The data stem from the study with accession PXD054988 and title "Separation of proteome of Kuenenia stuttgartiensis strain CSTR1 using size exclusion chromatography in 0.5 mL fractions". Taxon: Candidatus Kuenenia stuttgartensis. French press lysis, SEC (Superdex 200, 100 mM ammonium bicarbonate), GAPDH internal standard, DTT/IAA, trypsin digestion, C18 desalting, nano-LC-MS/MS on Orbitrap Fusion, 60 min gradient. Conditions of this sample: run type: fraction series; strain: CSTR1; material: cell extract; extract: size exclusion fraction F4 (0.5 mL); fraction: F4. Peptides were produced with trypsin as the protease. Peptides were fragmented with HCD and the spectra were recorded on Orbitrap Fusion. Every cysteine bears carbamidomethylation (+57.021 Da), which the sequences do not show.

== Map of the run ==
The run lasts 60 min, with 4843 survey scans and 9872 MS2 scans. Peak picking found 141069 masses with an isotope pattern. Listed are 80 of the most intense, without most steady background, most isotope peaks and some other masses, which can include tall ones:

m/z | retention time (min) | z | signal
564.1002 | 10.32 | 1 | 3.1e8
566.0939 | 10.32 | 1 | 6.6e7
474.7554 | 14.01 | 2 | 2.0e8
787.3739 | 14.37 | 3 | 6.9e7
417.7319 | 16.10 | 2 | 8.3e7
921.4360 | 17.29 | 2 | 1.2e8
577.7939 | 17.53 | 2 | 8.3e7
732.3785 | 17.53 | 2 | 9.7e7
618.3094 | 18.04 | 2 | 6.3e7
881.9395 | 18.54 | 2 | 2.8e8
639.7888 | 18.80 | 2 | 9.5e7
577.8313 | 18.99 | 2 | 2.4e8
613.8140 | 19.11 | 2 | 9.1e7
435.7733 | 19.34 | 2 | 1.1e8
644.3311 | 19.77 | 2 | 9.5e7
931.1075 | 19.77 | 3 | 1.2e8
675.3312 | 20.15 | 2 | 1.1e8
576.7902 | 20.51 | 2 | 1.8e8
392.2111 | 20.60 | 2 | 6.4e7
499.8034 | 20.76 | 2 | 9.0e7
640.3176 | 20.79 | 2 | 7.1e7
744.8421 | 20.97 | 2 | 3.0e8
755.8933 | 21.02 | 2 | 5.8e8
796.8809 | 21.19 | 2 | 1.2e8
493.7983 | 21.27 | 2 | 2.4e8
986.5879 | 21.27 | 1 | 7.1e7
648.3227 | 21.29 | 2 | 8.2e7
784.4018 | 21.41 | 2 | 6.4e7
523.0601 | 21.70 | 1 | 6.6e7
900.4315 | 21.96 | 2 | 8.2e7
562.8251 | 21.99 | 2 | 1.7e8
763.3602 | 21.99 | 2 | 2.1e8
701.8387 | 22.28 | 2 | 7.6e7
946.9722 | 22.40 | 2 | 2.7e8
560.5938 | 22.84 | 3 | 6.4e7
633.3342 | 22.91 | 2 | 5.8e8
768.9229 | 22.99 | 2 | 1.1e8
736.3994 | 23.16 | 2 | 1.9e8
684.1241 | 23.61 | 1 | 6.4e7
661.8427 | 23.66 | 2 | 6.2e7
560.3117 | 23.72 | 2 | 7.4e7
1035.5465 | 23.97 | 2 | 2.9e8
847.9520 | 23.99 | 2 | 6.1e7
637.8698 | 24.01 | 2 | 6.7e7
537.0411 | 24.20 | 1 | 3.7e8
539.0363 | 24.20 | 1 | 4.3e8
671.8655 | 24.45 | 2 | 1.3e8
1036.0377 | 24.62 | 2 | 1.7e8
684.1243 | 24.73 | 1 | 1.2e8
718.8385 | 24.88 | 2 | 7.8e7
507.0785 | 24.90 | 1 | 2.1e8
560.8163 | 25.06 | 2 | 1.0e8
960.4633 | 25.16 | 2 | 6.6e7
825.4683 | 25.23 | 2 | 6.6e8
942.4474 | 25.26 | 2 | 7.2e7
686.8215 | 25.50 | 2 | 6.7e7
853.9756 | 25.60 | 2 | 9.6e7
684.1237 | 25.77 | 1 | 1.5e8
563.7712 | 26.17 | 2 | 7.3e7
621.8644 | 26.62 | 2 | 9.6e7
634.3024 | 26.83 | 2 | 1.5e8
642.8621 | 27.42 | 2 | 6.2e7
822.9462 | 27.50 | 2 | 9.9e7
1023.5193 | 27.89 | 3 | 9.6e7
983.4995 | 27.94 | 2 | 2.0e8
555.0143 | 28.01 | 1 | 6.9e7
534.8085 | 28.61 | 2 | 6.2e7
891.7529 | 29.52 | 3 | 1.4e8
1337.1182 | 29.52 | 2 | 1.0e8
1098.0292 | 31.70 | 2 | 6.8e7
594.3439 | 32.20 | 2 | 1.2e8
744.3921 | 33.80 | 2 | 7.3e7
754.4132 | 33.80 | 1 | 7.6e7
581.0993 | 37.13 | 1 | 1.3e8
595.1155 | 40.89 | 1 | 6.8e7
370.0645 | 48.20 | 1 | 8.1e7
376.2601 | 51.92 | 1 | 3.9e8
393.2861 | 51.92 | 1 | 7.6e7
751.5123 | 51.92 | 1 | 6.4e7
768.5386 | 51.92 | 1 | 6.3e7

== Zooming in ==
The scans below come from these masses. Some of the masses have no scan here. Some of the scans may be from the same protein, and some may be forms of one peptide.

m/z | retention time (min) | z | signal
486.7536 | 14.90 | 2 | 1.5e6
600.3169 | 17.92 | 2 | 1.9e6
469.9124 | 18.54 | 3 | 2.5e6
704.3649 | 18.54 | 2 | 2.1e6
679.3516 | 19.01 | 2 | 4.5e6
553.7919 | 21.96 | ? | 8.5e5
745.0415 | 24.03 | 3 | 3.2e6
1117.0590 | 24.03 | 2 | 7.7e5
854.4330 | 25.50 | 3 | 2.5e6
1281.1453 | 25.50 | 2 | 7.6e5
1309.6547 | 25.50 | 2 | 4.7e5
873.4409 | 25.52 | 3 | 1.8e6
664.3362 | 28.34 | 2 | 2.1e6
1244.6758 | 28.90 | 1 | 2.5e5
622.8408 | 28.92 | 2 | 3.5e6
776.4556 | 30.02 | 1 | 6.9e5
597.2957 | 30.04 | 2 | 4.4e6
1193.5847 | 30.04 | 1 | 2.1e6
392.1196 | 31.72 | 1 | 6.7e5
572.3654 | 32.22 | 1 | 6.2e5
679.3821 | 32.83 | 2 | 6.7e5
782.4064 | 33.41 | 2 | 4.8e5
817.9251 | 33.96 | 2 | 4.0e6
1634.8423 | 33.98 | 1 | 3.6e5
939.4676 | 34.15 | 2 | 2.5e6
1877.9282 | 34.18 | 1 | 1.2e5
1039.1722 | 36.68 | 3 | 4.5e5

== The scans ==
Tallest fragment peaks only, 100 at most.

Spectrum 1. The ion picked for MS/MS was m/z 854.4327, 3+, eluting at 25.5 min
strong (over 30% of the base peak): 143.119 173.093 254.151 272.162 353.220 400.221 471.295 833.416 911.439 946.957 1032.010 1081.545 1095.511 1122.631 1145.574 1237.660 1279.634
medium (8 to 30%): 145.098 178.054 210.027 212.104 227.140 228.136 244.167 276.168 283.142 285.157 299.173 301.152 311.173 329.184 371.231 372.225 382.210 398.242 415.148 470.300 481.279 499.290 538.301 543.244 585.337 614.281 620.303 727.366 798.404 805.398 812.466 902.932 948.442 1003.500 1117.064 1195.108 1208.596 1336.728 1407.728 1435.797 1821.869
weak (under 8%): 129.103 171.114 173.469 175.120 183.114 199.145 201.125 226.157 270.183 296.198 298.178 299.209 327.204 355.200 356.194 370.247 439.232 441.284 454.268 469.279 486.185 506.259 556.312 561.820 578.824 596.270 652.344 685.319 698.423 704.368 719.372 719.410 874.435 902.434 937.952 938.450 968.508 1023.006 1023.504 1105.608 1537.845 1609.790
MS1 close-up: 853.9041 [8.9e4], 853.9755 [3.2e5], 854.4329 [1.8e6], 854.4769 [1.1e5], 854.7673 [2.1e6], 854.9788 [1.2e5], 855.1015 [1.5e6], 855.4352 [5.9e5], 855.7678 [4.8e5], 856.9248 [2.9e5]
Peak labels:
175.120	y1+
276.168	y2+
506.259	y4+
620.303	y5+
719.372	y6+
833.416	y7+
948.442	y8+
1095.511	y9+
1208.596	y10+
1279.634	y11+
1407.728	y12+
704.368	y12++
1609.790	y14+
805.398	y14++
1821.869	y16+
911.439	y16++
946.957	y17++
1003.500	y18++
1032.010	y19++
1081.545	y20++
1117.064	y21++
1145.574	y22++
1195.108	y23++
173.093	b2+
272.162	b3+
329.184	b4+
400.221	b5+
499.290	b6+
556.312	b7+
902.434	y16-H2O++
902.932	y16-NH3++
937.952	y17-H2O++
938.450	y17-NH3++
1023.006	y19-H2O++
1023.504	y19-NH3++
254.151	b3-H2O+
311.173	b4-H2O+
382.210	b5-H2O+
481.279	b6-H2O+
538.301	b7-H2O+
145.098	a2+
244.167	a3+
372.225	a5+
471.295	a6+
143.119	internal-AV-CO
171.114	internal-AV
228.136	internal-AVG
270.183	internal-VGI
285.157	internal-GAVG
299.173	internal-AVGA
327.204	internal-VGAV
415.148	internal-PDSD
543.244	internal-PDSDK
614.281	internal-PDSDKA
Possible peptides:
  TAVGAVGIAPDSDKAIFDNVNTETR	almost certain, 99%
From: Glutamate synthase (NADPH) large chain (KsCSTR_24380, Q1Q3W5, Kuenenia stuttgartiensis)

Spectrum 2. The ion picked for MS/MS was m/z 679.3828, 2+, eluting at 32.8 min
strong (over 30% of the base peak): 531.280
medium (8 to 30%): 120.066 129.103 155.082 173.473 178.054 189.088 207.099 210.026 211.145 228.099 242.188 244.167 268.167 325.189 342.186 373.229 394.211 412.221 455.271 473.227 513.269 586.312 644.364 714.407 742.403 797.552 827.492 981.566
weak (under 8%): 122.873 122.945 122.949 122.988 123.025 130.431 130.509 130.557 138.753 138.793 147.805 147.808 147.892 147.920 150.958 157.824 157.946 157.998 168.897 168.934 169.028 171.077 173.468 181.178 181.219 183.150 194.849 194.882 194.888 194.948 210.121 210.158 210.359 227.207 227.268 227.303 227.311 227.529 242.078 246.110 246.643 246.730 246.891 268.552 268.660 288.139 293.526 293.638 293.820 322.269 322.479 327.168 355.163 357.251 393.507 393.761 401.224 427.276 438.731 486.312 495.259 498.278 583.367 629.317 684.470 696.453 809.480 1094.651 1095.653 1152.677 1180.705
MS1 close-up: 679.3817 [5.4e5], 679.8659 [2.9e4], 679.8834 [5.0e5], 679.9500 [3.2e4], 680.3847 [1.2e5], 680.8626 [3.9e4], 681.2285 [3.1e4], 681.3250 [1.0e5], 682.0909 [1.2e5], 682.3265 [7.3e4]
Peak labels:
120.066	y1+
207.099	y2+
531.280	y6+
644.364	y7+
242.188	b2+
373.229	b3+
583.367	b5+
714.407	b6+
827.492	b7+
981.566	b9+
1094.651	b10+
189.088	y2-H2O+
246.110	y3-H2O+
513.269	y6-H2O+
809.480	b7-H2O+
268.167	internal-IPG
325.189	internal-PGLG
342.186	internal-MPI
412.221	internal-PGLGS
455.271	internal-PIMI
473.227	internal-MPIM
1095.653	b10+ iso1
Possible peptides:
  LKMPIMIPGLGST	almost certain, 99%
From: Glutamate synthase (NADPH) large chain (KsCSTR_24380, Q1Q3W5, Kuenenia stuttgartiensis)

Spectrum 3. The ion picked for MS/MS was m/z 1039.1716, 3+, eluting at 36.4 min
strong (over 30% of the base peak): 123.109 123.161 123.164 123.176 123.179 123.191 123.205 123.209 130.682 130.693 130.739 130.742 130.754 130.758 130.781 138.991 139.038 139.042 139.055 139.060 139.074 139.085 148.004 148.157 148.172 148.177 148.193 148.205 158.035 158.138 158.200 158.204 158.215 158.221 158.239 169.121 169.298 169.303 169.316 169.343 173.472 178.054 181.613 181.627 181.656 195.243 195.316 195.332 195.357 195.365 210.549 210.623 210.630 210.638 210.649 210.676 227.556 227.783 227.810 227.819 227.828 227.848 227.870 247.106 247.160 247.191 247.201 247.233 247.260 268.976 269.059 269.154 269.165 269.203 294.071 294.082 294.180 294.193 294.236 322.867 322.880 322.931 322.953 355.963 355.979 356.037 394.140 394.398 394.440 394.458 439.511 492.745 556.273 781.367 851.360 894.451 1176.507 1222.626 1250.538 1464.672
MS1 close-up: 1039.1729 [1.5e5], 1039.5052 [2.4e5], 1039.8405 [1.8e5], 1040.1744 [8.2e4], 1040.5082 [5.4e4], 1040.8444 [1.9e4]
Peak labels:
851.360	y8+
1250.538	y12+
1464.672	y14+
781.367	b7+
894.451	b8+
1222.626	b12+
Possible peptides:
  THWDGLAIGSAISGTALTIGENVGGMDEQSK	about even, 60%
From: Glutamate synthase (NADPH) large chain (KsCSTR_24380, Q1Q3W5, Kuenenia stuttgartiensis), if the peptide is right

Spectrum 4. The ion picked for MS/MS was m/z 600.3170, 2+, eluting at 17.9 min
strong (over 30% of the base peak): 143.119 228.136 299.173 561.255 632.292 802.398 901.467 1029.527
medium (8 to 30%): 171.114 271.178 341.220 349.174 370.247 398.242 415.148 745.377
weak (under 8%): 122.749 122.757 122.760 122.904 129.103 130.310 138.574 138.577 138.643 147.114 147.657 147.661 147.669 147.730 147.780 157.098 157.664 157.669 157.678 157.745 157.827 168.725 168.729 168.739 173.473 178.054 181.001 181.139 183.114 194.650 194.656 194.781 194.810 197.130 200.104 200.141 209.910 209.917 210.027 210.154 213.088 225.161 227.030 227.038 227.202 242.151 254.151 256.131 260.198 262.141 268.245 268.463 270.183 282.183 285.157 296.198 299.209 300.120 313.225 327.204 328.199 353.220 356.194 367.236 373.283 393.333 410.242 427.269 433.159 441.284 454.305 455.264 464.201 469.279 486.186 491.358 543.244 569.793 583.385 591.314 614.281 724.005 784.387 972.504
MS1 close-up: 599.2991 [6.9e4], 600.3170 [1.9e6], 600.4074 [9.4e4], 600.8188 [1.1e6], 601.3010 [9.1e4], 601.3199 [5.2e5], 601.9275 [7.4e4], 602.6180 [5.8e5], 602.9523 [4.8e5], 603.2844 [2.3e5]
Peak labels:
147.114	y1+
262.141	y2+
349.174	y3+
464.201	y4+
561.255	y5+
632.292	y6+
745.377	y7+
802.398	y8+
901.467	y9+
972.504	y10+
1029.527	y11+
171.114	b2+
228.136	b3+
299.173	b4+
398.242	b5+
455.264	b6+
129.103	y1-H2O+
543.244	y5-H2O+
614.281	y6-H2O+
784.387	y8-H2O+
143.119	a2+
200.141	a3+
271.178	a4+
370.247	a5+
427.269	a6+
591.314	precursor-H2O++
157.098	internal-VG
213.088	internal-PD
242.151	internal-GIA
270.183	internal-VGI
282.183	internal-IAP
285.157	internal-GAVG
300.120	internal-PDS
327.204	internal-VGAV
341.220	internal-AVGI
415.148	internal-PDSD
Possible peptides:
  AVGAVGIAPDSDK	almost certain, 99%
From: Glutamate synthase (NADPH) large chain (KsCSTR_24380, Q1Q3W5, Kuenenia stuttgartiensis)

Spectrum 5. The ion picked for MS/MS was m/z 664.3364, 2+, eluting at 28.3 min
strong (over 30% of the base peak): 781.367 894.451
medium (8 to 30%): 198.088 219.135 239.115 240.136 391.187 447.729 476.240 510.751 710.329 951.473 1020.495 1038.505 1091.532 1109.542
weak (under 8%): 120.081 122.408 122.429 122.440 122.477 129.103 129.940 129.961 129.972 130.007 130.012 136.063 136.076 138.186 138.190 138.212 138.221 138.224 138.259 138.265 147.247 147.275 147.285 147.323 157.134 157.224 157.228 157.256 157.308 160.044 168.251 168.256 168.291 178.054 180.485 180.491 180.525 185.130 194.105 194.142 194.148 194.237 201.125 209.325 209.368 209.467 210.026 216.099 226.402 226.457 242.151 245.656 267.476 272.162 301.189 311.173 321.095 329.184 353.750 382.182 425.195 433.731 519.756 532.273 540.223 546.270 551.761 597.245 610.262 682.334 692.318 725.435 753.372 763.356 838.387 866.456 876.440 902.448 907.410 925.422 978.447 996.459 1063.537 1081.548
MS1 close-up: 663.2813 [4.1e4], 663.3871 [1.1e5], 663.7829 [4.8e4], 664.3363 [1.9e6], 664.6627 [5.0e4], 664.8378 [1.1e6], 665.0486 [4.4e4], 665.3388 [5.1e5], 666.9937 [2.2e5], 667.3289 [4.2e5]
Peak labels:
219.135	y2+
239.115	b2+
425.195	b3+
540.223	b4+
597.245	b5+
710.329	b6+
781.367	b7+
391.187	b7++
894.451	b8+
447.729	b8++
951.473	b9+
476.240	b9++
1038.505	b10+
519.756	b10++
1109.542	b11+
201.125	y2-H2O+
272.162	y3-H2O+
692.318	b6-H2O+
763.356	b7-H2O+
382.182	b7-H2O++
876.440	b8-H2O+
1020.495	b10-H2O+
510.751	b10-H2O++
1091.532	b11-H2O+
546.270	b11-H2O++
682.334	a6+
753.372	a7+
866.456	a8+
1081.548	a11+
157.134	internal-LA-CO
185.130	internal-LA
198.088	internal-GSA-H2O
216.099	internal-GSA
242.151	internal-GLA
329.184	internal-AIGS
Possible peptides:
  THWDGLAIGSAIS	almost certain, 99%
From: Glutamate synthase (NADPH) large chain (KsCSTR_24380, Q1Q3W5, Kuenenia stuttgartiensis)

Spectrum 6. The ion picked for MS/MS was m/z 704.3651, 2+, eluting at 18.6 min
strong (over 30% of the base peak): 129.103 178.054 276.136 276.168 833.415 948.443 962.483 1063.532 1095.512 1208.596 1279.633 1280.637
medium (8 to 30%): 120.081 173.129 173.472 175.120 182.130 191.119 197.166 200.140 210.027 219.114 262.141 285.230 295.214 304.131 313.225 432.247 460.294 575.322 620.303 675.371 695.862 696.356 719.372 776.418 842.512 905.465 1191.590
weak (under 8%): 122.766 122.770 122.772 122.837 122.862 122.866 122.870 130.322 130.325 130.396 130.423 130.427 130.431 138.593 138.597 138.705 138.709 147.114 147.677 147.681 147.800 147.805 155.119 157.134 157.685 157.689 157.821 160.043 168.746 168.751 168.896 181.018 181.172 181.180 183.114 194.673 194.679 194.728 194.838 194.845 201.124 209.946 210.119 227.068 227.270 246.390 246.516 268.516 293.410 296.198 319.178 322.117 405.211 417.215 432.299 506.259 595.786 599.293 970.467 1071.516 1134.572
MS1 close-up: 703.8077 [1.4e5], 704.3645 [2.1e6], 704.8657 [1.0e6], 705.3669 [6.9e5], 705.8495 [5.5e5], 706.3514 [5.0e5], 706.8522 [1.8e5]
Compared with scan 1, the neutral mass is about 1153.56 Da lighter. Shared peaks include scan 1's y4+, y5+, y6+, y7+, y8+, y9+, y10+ and y11+.
Peak labels:
175.120	y1+
276.168	y2+
405.211	y3+
506.259	y4+
620.303	y5+
719.372	y6+
833.415	y7+
417.215	y7++
948.443	y8+
1095.512	y9+
1208.596	y10+
1279.633	y11+
200.140	b2+
313.225	b3+
460.294	b4+
575.322	b5+
182.130	b2-H2O+
183.114	b2-NH3+
295.214	b3-H2O+
296.198	b3-NH3+
285.230	a3+
432.299	a4+
120.081	imm(F)
1280.637	y11+ iso1
Possible peptides:
  KAIFDNVNTETR	almost certain, 99%
From: Glutamate synthase (NADPH) large chain (KsCSTR_24380, Q1Q3W5, Kuenenia stuttgartiensis)

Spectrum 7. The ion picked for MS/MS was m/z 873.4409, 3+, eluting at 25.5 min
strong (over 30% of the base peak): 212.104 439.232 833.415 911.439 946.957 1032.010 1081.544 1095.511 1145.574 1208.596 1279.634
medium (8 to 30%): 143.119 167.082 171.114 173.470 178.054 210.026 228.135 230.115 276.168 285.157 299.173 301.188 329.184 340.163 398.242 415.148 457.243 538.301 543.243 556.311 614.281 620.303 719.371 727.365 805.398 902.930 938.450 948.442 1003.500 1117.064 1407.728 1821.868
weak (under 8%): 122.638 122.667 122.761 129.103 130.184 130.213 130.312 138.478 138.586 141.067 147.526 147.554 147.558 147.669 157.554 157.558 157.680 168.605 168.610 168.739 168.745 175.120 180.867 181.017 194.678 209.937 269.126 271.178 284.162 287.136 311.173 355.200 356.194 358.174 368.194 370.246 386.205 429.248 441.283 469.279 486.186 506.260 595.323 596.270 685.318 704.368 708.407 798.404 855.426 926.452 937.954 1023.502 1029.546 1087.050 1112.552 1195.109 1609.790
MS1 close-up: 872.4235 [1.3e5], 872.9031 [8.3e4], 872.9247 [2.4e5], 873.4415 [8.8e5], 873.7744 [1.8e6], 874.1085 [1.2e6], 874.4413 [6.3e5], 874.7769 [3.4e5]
Against scan 1, the neutral mass is about 57.02 Da heavier. The two peak together, so the shorter may have broken off the longer in the ion source. Recurring here: scan 1's y16++, y17++, y18++, y19++, y20++, y21++, y22++ and y23++. Shifted by that mass: that scan's b2+ to 230.115 (b3+ here), b3+ to 329.184 (b4+ here), b4+ to 386.205 (b5+ here), b5+ to 457.243 (b6+ here), b6+ to 556.311 (b7+ here).
Peak labels:
175.120	y1+
276.168	y2+
138.586	y2++
506.260	y4+
620.303	y5+
719.371	y6+
833.415	y7+
948.442	y8+
1095.511	y9+
1208.596	y10+
1279.634	y11+
1407.728	y12+
704.368	y12++
1609.790	y14+
805.398	y14++
1821.868	y16+
911.439	y16++
946.957	y17++
1003.500	y18++
1032.010	y19++
1081.544	y20++
1117.064	y21++
1145.574	y22++
1195.109	y23++
230.115	b3+
329.184	b4+
386.205	b5+
457.243	b6+
556.311	b7+
902.930	y16-NH3++
937.954	y17-H2O++
938.450	y17-NH3++
1023.502	y19-NH3++
141.067	b2-H2O+
212.104	b3-H2O+
311.173	b4-H2O+
368.194	b5-H2O+
439.232	b6-H2O+
538.301	b7-H2O+
595.323	b8-H2O+
708.407	b9-H2O+
301.188	a4+
429.248	a6+
143.119	internal-AV-CO
171.114	internal-AV
228.135	internal-AVG
285.157	internal-GAVG
299.173	internal-AVGA
415.148	internal-PDSD
543.243	internal-PDSDK
614.281	internal-PDSDKA
Possible peptides:
  GTAVGAVGIAPDSDKAIFDNVNTETR	almost certain, 99%
From: Glutamate synthase (NADPH) large chain (KsCSTR_24380, Q1Q3W5, Kuenenia stuttgartiensis)

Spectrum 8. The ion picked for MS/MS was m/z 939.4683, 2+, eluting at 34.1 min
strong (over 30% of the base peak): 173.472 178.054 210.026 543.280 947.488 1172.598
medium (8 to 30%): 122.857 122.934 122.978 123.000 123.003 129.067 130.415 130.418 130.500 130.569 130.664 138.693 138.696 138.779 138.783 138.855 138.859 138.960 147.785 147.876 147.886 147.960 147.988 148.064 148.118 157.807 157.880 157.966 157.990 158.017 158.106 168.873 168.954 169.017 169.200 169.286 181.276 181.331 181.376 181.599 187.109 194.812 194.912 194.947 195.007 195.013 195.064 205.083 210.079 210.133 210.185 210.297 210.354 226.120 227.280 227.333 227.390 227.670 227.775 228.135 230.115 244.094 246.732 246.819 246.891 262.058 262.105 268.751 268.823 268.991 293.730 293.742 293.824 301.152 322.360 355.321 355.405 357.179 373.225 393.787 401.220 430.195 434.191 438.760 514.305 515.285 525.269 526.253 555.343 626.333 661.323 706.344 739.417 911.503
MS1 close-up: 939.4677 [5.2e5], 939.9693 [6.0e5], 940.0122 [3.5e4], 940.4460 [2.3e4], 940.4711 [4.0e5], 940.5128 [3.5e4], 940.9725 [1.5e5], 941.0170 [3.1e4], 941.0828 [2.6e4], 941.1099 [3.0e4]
Peak labels:
205.083	y2+
262.105	y3+
434.191	y5+
947.488	y10+
1172.598	y12+
187.109	b2+
430.195	b4+
543.280	b5+
706.344	b6+
244.094	y3-H2O+
525.269	b5-H2O+
526.253	b5-NH3+
515.285	a5+
Possible peptides:
  SVENLYPQPFGVITAGAD	highly likely, 90%
From: Glutamate synthase (NADPH) large chain (KsCSTR_24380, Q1Q3W5, Kuenenia stuttgartiensis)

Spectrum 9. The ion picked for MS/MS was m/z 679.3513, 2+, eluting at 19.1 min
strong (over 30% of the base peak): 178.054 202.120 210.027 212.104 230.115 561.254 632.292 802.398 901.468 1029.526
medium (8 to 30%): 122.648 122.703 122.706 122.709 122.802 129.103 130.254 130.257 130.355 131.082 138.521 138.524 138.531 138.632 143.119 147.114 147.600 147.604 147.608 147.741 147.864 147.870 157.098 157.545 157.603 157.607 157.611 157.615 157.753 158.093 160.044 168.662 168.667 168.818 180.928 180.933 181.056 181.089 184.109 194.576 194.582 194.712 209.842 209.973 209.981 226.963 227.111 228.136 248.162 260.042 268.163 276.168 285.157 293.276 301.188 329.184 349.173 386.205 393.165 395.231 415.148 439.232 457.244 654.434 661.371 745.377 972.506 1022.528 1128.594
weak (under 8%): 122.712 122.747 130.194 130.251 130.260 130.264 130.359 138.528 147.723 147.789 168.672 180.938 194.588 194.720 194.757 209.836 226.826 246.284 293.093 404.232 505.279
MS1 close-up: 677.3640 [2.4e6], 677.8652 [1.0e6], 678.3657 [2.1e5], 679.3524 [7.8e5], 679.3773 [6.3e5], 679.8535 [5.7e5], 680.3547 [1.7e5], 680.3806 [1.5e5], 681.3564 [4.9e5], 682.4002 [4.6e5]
Against scan 4, the neutral mass is about 158.07 Da heavier. Recurring here: that scan's y3+, y5+, y6+, y7+, y8+, y9+, y10+ and y11+. Moved by the same mass: scan 4's b2+ to 329.184 (b4+ here), b3+ to 386.205 (b5+ here), b4+ to 457.244 (b6+ here).
Peak labels:
147.114	y1+
349.173	y3+
561.254	y5+
632.292	y6+
745.377	y7+
802.398	y8+
901.468	y9+
972.506	y10+
1029.526	y11+
1128.594	y12+
230.115	b3+
329.184	b4+
386.205	b5+
457.244	b6+
129.103	y1-H2O+
212.104	b3-H2O+
439.232	b6-H2O+
131.082	a2+
202.120	a3+
301.188	a4+
157.098	internal-VG
228.136	internal-AVG
285.157	internal-GAVG
415.148	internal-PDSD
Possible peptides:
  GTAVGAVGIAPDSDK	almost certain, 99%
From: Glutamate synthase (NADPH) large chain (KsCSTR_24380, Q1Q3W5, Kuenenia stuttgartiensis)

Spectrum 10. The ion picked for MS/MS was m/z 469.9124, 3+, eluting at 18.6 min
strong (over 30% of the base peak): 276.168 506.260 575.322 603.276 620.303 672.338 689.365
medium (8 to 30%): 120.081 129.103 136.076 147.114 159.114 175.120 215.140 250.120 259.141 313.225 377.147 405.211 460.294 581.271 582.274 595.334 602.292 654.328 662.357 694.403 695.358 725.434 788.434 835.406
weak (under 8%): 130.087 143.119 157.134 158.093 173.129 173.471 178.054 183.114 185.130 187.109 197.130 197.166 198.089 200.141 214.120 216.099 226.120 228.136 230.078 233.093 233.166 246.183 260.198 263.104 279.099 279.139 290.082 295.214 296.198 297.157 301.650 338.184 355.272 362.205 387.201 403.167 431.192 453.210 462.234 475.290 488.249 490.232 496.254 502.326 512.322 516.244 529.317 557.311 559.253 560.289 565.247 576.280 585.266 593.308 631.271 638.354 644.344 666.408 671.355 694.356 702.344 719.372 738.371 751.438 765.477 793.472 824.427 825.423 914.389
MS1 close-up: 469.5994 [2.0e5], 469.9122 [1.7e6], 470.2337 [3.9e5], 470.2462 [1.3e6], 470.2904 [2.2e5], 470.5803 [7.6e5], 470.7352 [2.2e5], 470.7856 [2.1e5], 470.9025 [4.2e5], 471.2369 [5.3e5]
Same neutral mass as scan 6, at another charge and at about the same time. Recurring here: scan 6's b4+, b5+, y1+, y2+, y3+, y4+, y5+ and y6+.
Peak labels:
175.120	y1+
276.168	y2+
405.211	y3+
506.260	y4+
620.303	y5+
719.372	y6+
200.141	b2+
313.225	b3+
460.294	b4+
575.322	b5+
689.365	b6+
788.434	b7+
158.093	y1-NH3+
259.141	y2-NH3+
387.201	y3-H2O+
488.249	y4-H2O+
602.292	y5-H2O+
603.276	y5-NH3+
301.650	y5-H2O++
702.344	y6-NH3+
183.114	b2-NH3+
295.214	b3-H2O+
296.198	b3-NH3+
557.311	b5-H2O+
671.355	b6-H2O+
672.338	b6-NH3+
157.134	internal-AI-CO
185.130	internal-AI
198.089	internal-NT-H2O
214.120	internal-NV
216.099	internal-NT
230.078	internal-DN
263.104	internal-FD
377.147	internal-FDN
490.232	internal-IFDN
120.081	imm(F)
Possible peptides:
  KAIFDNVNTETR	almost certain, 99%
From: Glutamate synthase (NADPH) large chain (KsCSTR_24380, Q1Q3W5, Kuenenia stuttgartiensis)

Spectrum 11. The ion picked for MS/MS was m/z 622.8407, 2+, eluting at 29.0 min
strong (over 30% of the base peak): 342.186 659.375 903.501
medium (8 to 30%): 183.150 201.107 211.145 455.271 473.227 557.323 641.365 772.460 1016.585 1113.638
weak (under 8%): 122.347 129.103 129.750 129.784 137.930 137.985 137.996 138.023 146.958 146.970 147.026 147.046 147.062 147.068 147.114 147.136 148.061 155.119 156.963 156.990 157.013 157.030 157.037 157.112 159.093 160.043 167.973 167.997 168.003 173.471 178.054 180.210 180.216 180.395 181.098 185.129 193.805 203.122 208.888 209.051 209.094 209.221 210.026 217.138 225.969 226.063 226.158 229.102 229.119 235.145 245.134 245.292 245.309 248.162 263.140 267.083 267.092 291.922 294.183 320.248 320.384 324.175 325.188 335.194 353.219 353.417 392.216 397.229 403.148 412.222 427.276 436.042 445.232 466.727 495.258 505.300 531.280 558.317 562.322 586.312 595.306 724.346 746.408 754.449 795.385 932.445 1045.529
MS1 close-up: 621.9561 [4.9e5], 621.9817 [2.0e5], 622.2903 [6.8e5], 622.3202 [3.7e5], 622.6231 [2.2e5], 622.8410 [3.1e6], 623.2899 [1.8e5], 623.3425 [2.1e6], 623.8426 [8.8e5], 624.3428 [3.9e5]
Peak labels:
147.114	y1+
248.162	y2+
335.194	y3+
392.216	y4+
505.300	y5+
562.322	y6+
659.375	y7+
772.460	y8+
903.501	y9+
1016.585	y10+
1113.638	y11+
557.323	y11++
229.102	b2+
342.186	b3+
473.227	b4+
586.312	b5+
129.103	y1-H2O+
641.365	y7-H2O+
754.449	y8-H2O+
324.175	b3-H2O+
201.107	a2+
445.232	a4+
558.317	a5+
183.150	internal-PI-CO
211.145	internal-PI
217.138	internal-IM-CO
245.134	internal-IM
325.188	internal-PGLG
412.222	internal-PGLGS
455.271	internal-PIMI
Possible peptides:
  MPIMIPGLGSTK	almost certain, 99%
From: Glutamate synthase (NADPH) large chain (KsCSTR_24380, Q1Q3W5, Kuenenia stuttgartiensis)

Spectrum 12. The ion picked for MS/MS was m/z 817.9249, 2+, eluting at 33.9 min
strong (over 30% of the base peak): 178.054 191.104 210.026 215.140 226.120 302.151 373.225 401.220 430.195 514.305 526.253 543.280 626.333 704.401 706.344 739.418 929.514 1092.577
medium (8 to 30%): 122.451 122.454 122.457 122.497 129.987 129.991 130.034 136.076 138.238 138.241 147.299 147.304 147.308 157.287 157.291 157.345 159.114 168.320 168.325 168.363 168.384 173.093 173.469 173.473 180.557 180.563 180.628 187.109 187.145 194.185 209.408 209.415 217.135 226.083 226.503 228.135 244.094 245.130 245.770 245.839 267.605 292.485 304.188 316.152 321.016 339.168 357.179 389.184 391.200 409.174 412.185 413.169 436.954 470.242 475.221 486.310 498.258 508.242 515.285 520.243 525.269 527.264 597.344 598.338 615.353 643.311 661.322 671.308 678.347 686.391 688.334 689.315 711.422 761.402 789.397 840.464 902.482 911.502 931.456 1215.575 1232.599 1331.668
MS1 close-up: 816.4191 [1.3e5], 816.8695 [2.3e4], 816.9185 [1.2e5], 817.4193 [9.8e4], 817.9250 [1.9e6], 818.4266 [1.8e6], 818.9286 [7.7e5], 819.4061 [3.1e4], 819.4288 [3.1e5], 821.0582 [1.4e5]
Against scan 8, the neutral mass is about 243.09 Da lighter. Shared peaks include that scan's b2+, b4+, b5+ and b6+. Moved by the same mass: that scan's y5+ to 191.104 (y2+ here), y10+ to 704.401 (y7+ here), y12+ to 929.514 (y9+ here).
Peak labels:
191.104	y2+
304.188	y3+
704.401	y7+
929.514	y9+
1092.577	y10+
187.109	b2+
316.152	b3+
430.195	b4+
543.280	b5+
706.344	b6+
931.456	b8+
1232.599	b11+
1331.668	b12+
173.093	y2-H2O+
686.391	y7-H2O+
911.502	y9-H2O+
412.185	b4-H2O+
413.169	b4-NH3+
525.269	b5-H2O+
526.253	b5-NH3+
688.334	b6-H2O+
689.315	b6-NH3+
1215.575	b11-NH3+
159.114	a2+
515.285	a5+
678.347	a6+
302.151	internal-PFG
339.168	internal-ENL-H2O
357.179	internal-ENL
389.184	internal-YPQ
391.200	internal-NLY
401.220	internal-PFGV
470.242	internal-PQPF
514.305	internal-PFGVI
520.243	internal-ENLY
527.264	internal-PQPFG
615.353	internal-PFGVIT
626.333	internal-PQPFGV
136.076	imm(Y)
Possible peptides:
  SVENLYPQPFGVITA	almost certain, 99%
From: Glutamate synthase (NADPH) large chain (KsCSTR_24380, Q1Q3W5, Kuenenia stuttgartiensis)

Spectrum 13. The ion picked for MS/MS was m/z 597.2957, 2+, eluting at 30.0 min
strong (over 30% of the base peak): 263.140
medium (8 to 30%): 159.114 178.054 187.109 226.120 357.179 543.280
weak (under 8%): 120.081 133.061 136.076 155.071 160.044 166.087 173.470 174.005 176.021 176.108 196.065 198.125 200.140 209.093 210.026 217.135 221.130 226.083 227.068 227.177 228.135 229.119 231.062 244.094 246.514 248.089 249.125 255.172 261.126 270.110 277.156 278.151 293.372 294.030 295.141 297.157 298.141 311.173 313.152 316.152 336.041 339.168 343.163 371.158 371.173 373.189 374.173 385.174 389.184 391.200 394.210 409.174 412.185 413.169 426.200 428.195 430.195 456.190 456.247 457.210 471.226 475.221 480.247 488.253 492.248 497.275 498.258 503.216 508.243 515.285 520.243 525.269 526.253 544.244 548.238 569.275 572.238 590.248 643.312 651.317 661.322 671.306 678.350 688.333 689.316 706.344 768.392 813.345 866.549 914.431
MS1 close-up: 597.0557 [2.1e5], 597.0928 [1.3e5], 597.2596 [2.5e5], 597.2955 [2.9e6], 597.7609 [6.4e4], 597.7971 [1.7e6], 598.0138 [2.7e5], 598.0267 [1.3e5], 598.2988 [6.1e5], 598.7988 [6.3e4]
Relative to scan 12, the neutral mass is about 441.26 Da lighter. Shared peaks include scan 12's b2+, b3+, b4+, b5+ and b6+. Shifted by that mass: scan 12's y7+ to 263.140 (y2+ here), y9+ to 488.253 (y4+ here), y10+ to 651.317 (y5+ here).
Peak labels:
166.087	y1+
263.140	y2+
391.200	y3+
488.253	y4+
651.317	y5+
187.109	b2+
316.152	b3+
430.195	b4+
543.280	b5+
706.344	b6+
373.189	y3-H2O+
374.173	y3-NH3+
471.226	y4-NH3+
298.141	b3-H2O+
412.185	b4-H2O+
413.169	b4-NH3+
525.269	b5-H2O+
526.253	b5-NH3+
688.333	b6-H2O+
689.316	b6-NH3+
914.431	b8-NH3+
159.114	a2+
515.285	a5+
678.350	a6+
198.125	internal-PQ-CO
200.140	internal-NL-CO
226.083	internal-EN-H2O
226.120	internal-PQ
228.135	internal-NL
229.119	internal-VE
244.094	internal-EN
261.126	internal-YP
277.156	internal-LY
339.168	internal-ENL-H2O
343.163	internal-VEN
357.179	internal-ENL
389.184	internal-YPQ
456.247	internal-VENL
520.243	internal-ENLY
120.081	imm(F)
136.076	imm(Y)
Possible peptides:
  SVENLYPQPF	almost certain, 99%
From: Glutamate synthase (NADPH) large chain (KsCSTR_24380, Q1Q3W5, Kuenenia stuttgartiensis)

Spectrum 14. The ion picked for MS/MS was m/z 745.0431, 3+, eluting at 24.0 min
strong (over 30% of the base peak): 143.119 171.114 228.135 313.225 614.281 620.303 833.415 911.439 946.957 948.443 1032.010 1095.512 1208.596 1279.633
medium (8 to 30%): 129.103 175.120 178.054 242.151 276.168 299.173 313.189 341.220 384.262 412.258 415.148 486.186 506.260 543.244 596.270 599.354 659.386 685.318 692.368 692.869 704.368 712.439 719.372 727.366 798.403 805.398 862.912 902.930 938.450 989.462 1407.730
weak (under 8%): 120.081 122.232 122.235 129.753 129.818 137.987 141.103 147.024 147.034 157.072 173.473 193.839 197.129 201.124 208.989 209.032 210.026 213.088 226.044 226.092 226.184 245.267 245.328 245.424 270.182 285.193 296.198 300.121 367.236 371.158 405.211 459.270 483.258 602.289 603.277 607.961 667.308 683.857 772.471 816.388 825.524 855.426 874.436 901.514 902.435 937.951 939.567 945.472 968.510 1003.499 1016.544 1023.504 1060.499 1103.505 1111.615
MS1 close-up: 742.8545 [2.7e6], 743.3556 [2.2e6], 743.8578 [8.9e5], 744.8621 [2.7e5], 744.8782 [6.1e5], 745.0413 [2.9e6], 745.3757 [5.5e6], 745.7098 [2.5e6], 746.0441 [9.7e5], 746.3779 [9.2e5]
Relative to scan 1, the neutral mass is about 328.17 Da lighter. Shared peaks include scan 1's y11+, y12+, y12++, y14++, y16++, y17++, y18++ and y19++.
Peak labels:
175.120	y1+
276.168	y2+
405.211	y3+
506.260	y4+
620.303	y5+
719.372	y6+
833.415	y7+
948.443	y8+
1095.512	y9+
1208.596	y10+
1279.633	y11+
1407.730	y12+
704.368	y12++
805.398	y14++
862.912	y15++
911.439	y16++
946.957	y17++
1003.499	y18++
1032.010	y19++
171.114	b2+
228.135	b3+
341.220	b4+
412.258	b5+
602.289	y5-H2O+
603.277	y5-NH3+
816.388	y7-NH3+
902.435	y16-H2O++
902.930	y16-NH3++
937.951	y17-H2O++
938.450	y17-NH3++
1023.504	y19-NH3++
798.403	b16-H2O++
855.426	b17-H2O++
143.119	a2+
313.225	a4+
384.262	a5+
213.088	internal-PD
242.151	internal-GIA
270.182	internal-VGI
300.121	internal-PDS
371.158	internal-APDS
415.148	internal-PDSD
543.244	internal-PDSDK
614.281	internal-PDSDKA
120.081	imm(F)
Possible peptides:
  AVGIAPDSDKAIFDNVNTETR	almost certain, 99%
From: Glutamate synthase (NADPH) large chain (KsCSTR_24380, Q1Q3W5, Kuenenia stuttgartiensis)

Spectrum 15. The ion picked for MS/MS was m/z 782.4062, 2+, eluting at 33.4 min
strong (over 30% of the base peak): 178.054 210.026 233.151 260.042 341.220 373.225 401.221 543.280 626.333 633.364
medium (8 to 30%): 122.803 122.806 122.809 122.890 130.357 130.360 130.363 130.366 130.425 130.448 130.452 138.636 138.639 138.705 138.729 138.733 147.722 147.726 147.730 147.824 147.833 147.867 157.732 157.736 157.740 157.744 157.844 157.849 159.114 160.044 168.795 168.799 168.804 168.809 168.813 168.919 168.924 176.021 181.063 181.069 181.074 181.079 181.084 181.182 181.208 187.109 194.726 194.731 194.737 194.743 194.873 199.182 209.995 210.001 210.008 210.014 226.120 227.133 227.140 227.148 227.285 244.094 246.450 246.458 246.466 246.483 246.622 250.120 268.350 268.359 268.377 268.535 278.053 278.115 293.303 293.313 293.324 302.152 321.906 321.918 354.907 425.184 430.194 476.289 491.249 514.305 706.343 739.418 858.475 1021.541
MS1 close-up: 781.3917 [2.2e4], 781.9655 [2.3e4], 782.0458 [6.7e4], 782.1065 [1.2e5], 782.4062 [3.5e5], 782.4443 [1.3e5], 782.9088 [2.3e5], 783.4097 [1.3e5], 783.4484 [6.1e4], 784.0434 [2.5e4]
Compared with scan 12, the neutral mass is about 71.04 Da lighter. Shared peaks include scan 12's b2+, b4+, b5+ and b6+. Moved by the same mass: scan 12's y3+ to 233.151 (y2+ here), y7+ to 633.364 (y6+ here), y9+ to 858.475 (y8+ here), y10+ to 1021.541 (y9+ here).
Peak labels:
233.151	y2+
633.364	y6+
858.475	y8+
1021.541	y9+
187.109	b2+
430.194	b4+
543.280	b5+
706.343	b6+
159.114	a2+
Possible peptides:
  SVENLYPQPFGVIT	more likely than not, 75%
From: Glutamate synthase (NADPH) large chain (KsCSTR_24380, Q1Q3W5, Kuenenia stuttgartiensis), if the peptide is right

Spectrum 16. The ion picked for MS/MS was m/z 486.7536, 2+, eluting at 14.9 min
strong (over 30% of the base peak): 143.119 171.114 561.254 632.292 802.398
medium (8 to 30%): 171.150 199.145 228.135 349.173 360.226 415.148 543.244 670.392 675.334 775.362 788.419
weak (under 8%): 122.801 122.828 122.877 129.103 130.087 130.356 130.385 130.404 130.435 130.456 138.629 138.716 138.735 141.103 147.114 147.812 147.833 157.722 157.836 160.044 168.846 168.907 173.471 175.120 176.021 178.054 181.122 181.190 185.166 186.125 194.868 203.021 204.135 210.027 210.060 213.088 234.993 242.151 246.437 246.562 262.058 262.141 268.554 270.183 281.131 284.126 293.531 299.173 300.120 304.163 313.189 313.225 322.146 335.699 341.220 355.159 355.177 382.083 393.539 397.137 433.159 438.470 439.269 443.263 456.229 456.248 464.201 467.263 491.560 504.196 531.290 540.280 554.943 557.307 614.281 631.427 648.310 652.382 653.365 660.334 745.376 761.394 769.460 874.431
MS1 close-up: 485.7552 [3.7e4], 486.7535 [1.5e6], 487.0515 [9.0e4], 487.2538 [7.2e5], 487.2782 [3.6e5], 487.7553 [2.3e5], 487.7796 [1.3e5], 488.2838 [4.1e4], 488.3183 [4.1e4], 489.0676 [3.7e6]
Relative to scan 4, the neutral mass is about 227.13 Da lighter. The peaks in common include scan 4's y1+, y2+, y3+, y4+, y5+, y6+, y7+ and y8+.
Peak labels:
147.114	y1+
262.141	y2+
349.173	y3+
464.201	y4+
561.254	y5+
281.131	y5++
632.292	y6+
745.376	y7+
802.398	y8+
171.114	b2+
228.135	b3+
341.220	b4+
129.103	y1-H2O+
130.087	y1-NH3+
543.244	y5-H2O+
614.281	y6-H2O+
143.119	a2+
313.225	a4+
213.088	internal-PD
242.151	internal-GIA
270.183	internal-VGI
284.126	internal-APD
300.120	internal-PDS
415.148	internal-PDSD
Possible peptides:
  AVGIAPDSDK	almost certain, 99%
From: Glutamate synthase (NADPH) large chain (KsCSTR_24380, Q1Q3W5, Kuenenia stuttgartiensis)

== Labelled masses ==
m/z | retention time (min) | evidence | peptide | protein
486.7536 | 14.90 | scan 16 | AVGIAPDSDK | Glutamate synthase (NADPH) large chain (Q1Q3W5)
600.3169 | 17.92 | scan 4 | AVGAVGIAPDSDK | Glutamate synthase (NADPH) large chain (Q1Q3W5)
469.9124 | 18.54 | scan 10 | KAIFDNVNTETR | Glutamate synthase (NADPH) large chain (Q1Q3W5)
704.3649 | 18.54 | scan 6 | KAIFDNVNTETR | Glutamate synthase (NADPH) large chain (Q1Q3W5)
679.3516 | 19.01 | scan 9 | GTAVGAVGIAPDSDK | Glutamate synthase (NADPH) large chain (Q1Q3W5)
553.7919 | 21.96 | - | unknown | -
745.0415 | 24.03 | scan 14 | AVGIAPDSDKAIFDNVNTETR | Glutamate synthase (NADPH) large chain (Q1Q3W5)
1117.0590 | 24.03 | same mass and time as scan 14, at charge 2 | AVGIAPDSDKAIFDNVNTETR | Glutamate synthase (NADPH) large chain (Q1Q3W5)
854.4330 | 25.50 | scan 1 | TAVGAVGIAPDSDKAIFDNVNTETR | Glutamate synthase (NADPH) large chain (Q1Q3W5)
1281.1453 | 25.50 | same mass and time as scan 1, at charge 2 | TAVGAVGIAPDSDKAIFDNVNTETR | Glutamate synthase (NADPH) large chain (Q1Q3W5)
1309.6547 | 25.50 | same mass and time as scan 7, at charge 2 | GTAVGAVGIAPDSDKAIFDNVNTETR | Glutamate synthase (NADPH) large chain (Q1Q3W5)
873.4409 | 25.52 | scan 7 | GTAVGAVGIAPDSDKAIFDNVNTETR | Glutamate synthase (NADPH) large chain (Q1Q3W5)
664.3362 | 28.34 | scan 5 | THWDGLAIGSAIS | Glutamate synthase (NADPH) large chain (Q1Q3W5)
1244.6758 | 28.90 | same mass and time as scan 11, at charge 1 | MPIMIPGLGSTK | Glutamate synthase (NADPH) large chain (Q1Q3W5)
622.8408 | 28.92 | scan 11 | MPIMIPGLGSTK | Glutamate synthase (NADPH) large chain (Q1Q3W5)
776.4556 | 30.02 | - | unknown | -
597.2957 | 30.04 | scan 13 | SVENLYPQPF | Glutamate synthase (NADPH) large chain (Q1Q3W5)
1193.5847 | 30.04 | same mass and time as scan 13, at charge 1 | SVENLYPQPF | Glutamate synthase (NADPH) large chain (Q1Q3W5)
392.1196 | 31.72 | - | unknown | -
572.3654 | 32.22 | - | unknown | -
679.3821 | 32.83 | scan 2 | LKMPIMIPGLGST | Glutamate synthase (NADPH) large chain (Q1Q3W5)
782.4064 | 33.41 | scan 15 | SVENLYPQPFGVIT (uncertain) | Glutamate synthase (NADPH) large chain (Q1Q3W5), if the peptide is right
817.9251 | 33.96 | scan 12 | SVENLYPQPFGVITA | Glutamate synthase (NADPH) large chain (Q1Q3W5)
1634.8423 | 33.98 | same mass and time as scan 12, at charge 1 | SVENLYPQPFGVITA | Glutamate synthase (NADPH) large chain (Q1Q3W5)
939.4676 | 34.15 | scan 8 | SVENLYPQPFGVITAGAD | Glutamate synthase (NADPH) large chain (Q1Q3W5)
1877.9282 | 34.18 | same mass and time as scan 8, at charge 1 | SVENLYPQPFGVITAGAD | Glutamate synthase (NADPH) large chain (Q1Q3W5)
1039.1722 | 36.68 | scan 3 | THWDGLAIGSAISGTALTIGENVGGMDEQSK (uncertain) | Glutamate synthase (NADPH) large chain (Q1Q3W5), if the peptide is right

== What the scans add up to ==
- Scans 1, 2, 4, 5, 6, 7, 8, 9, 10, 11, 12, 13, 14 and 16: 13 peptides of Glutamate synthase (NADPH) large chain (KsCSTR_24380, Q1Q3W5, Kuenenia stuttgartiensis). These scans cover residues 49-66, 80-105, 114-127 and 131-143 of its 579 residues. Scans 3 and 15 may belong here too.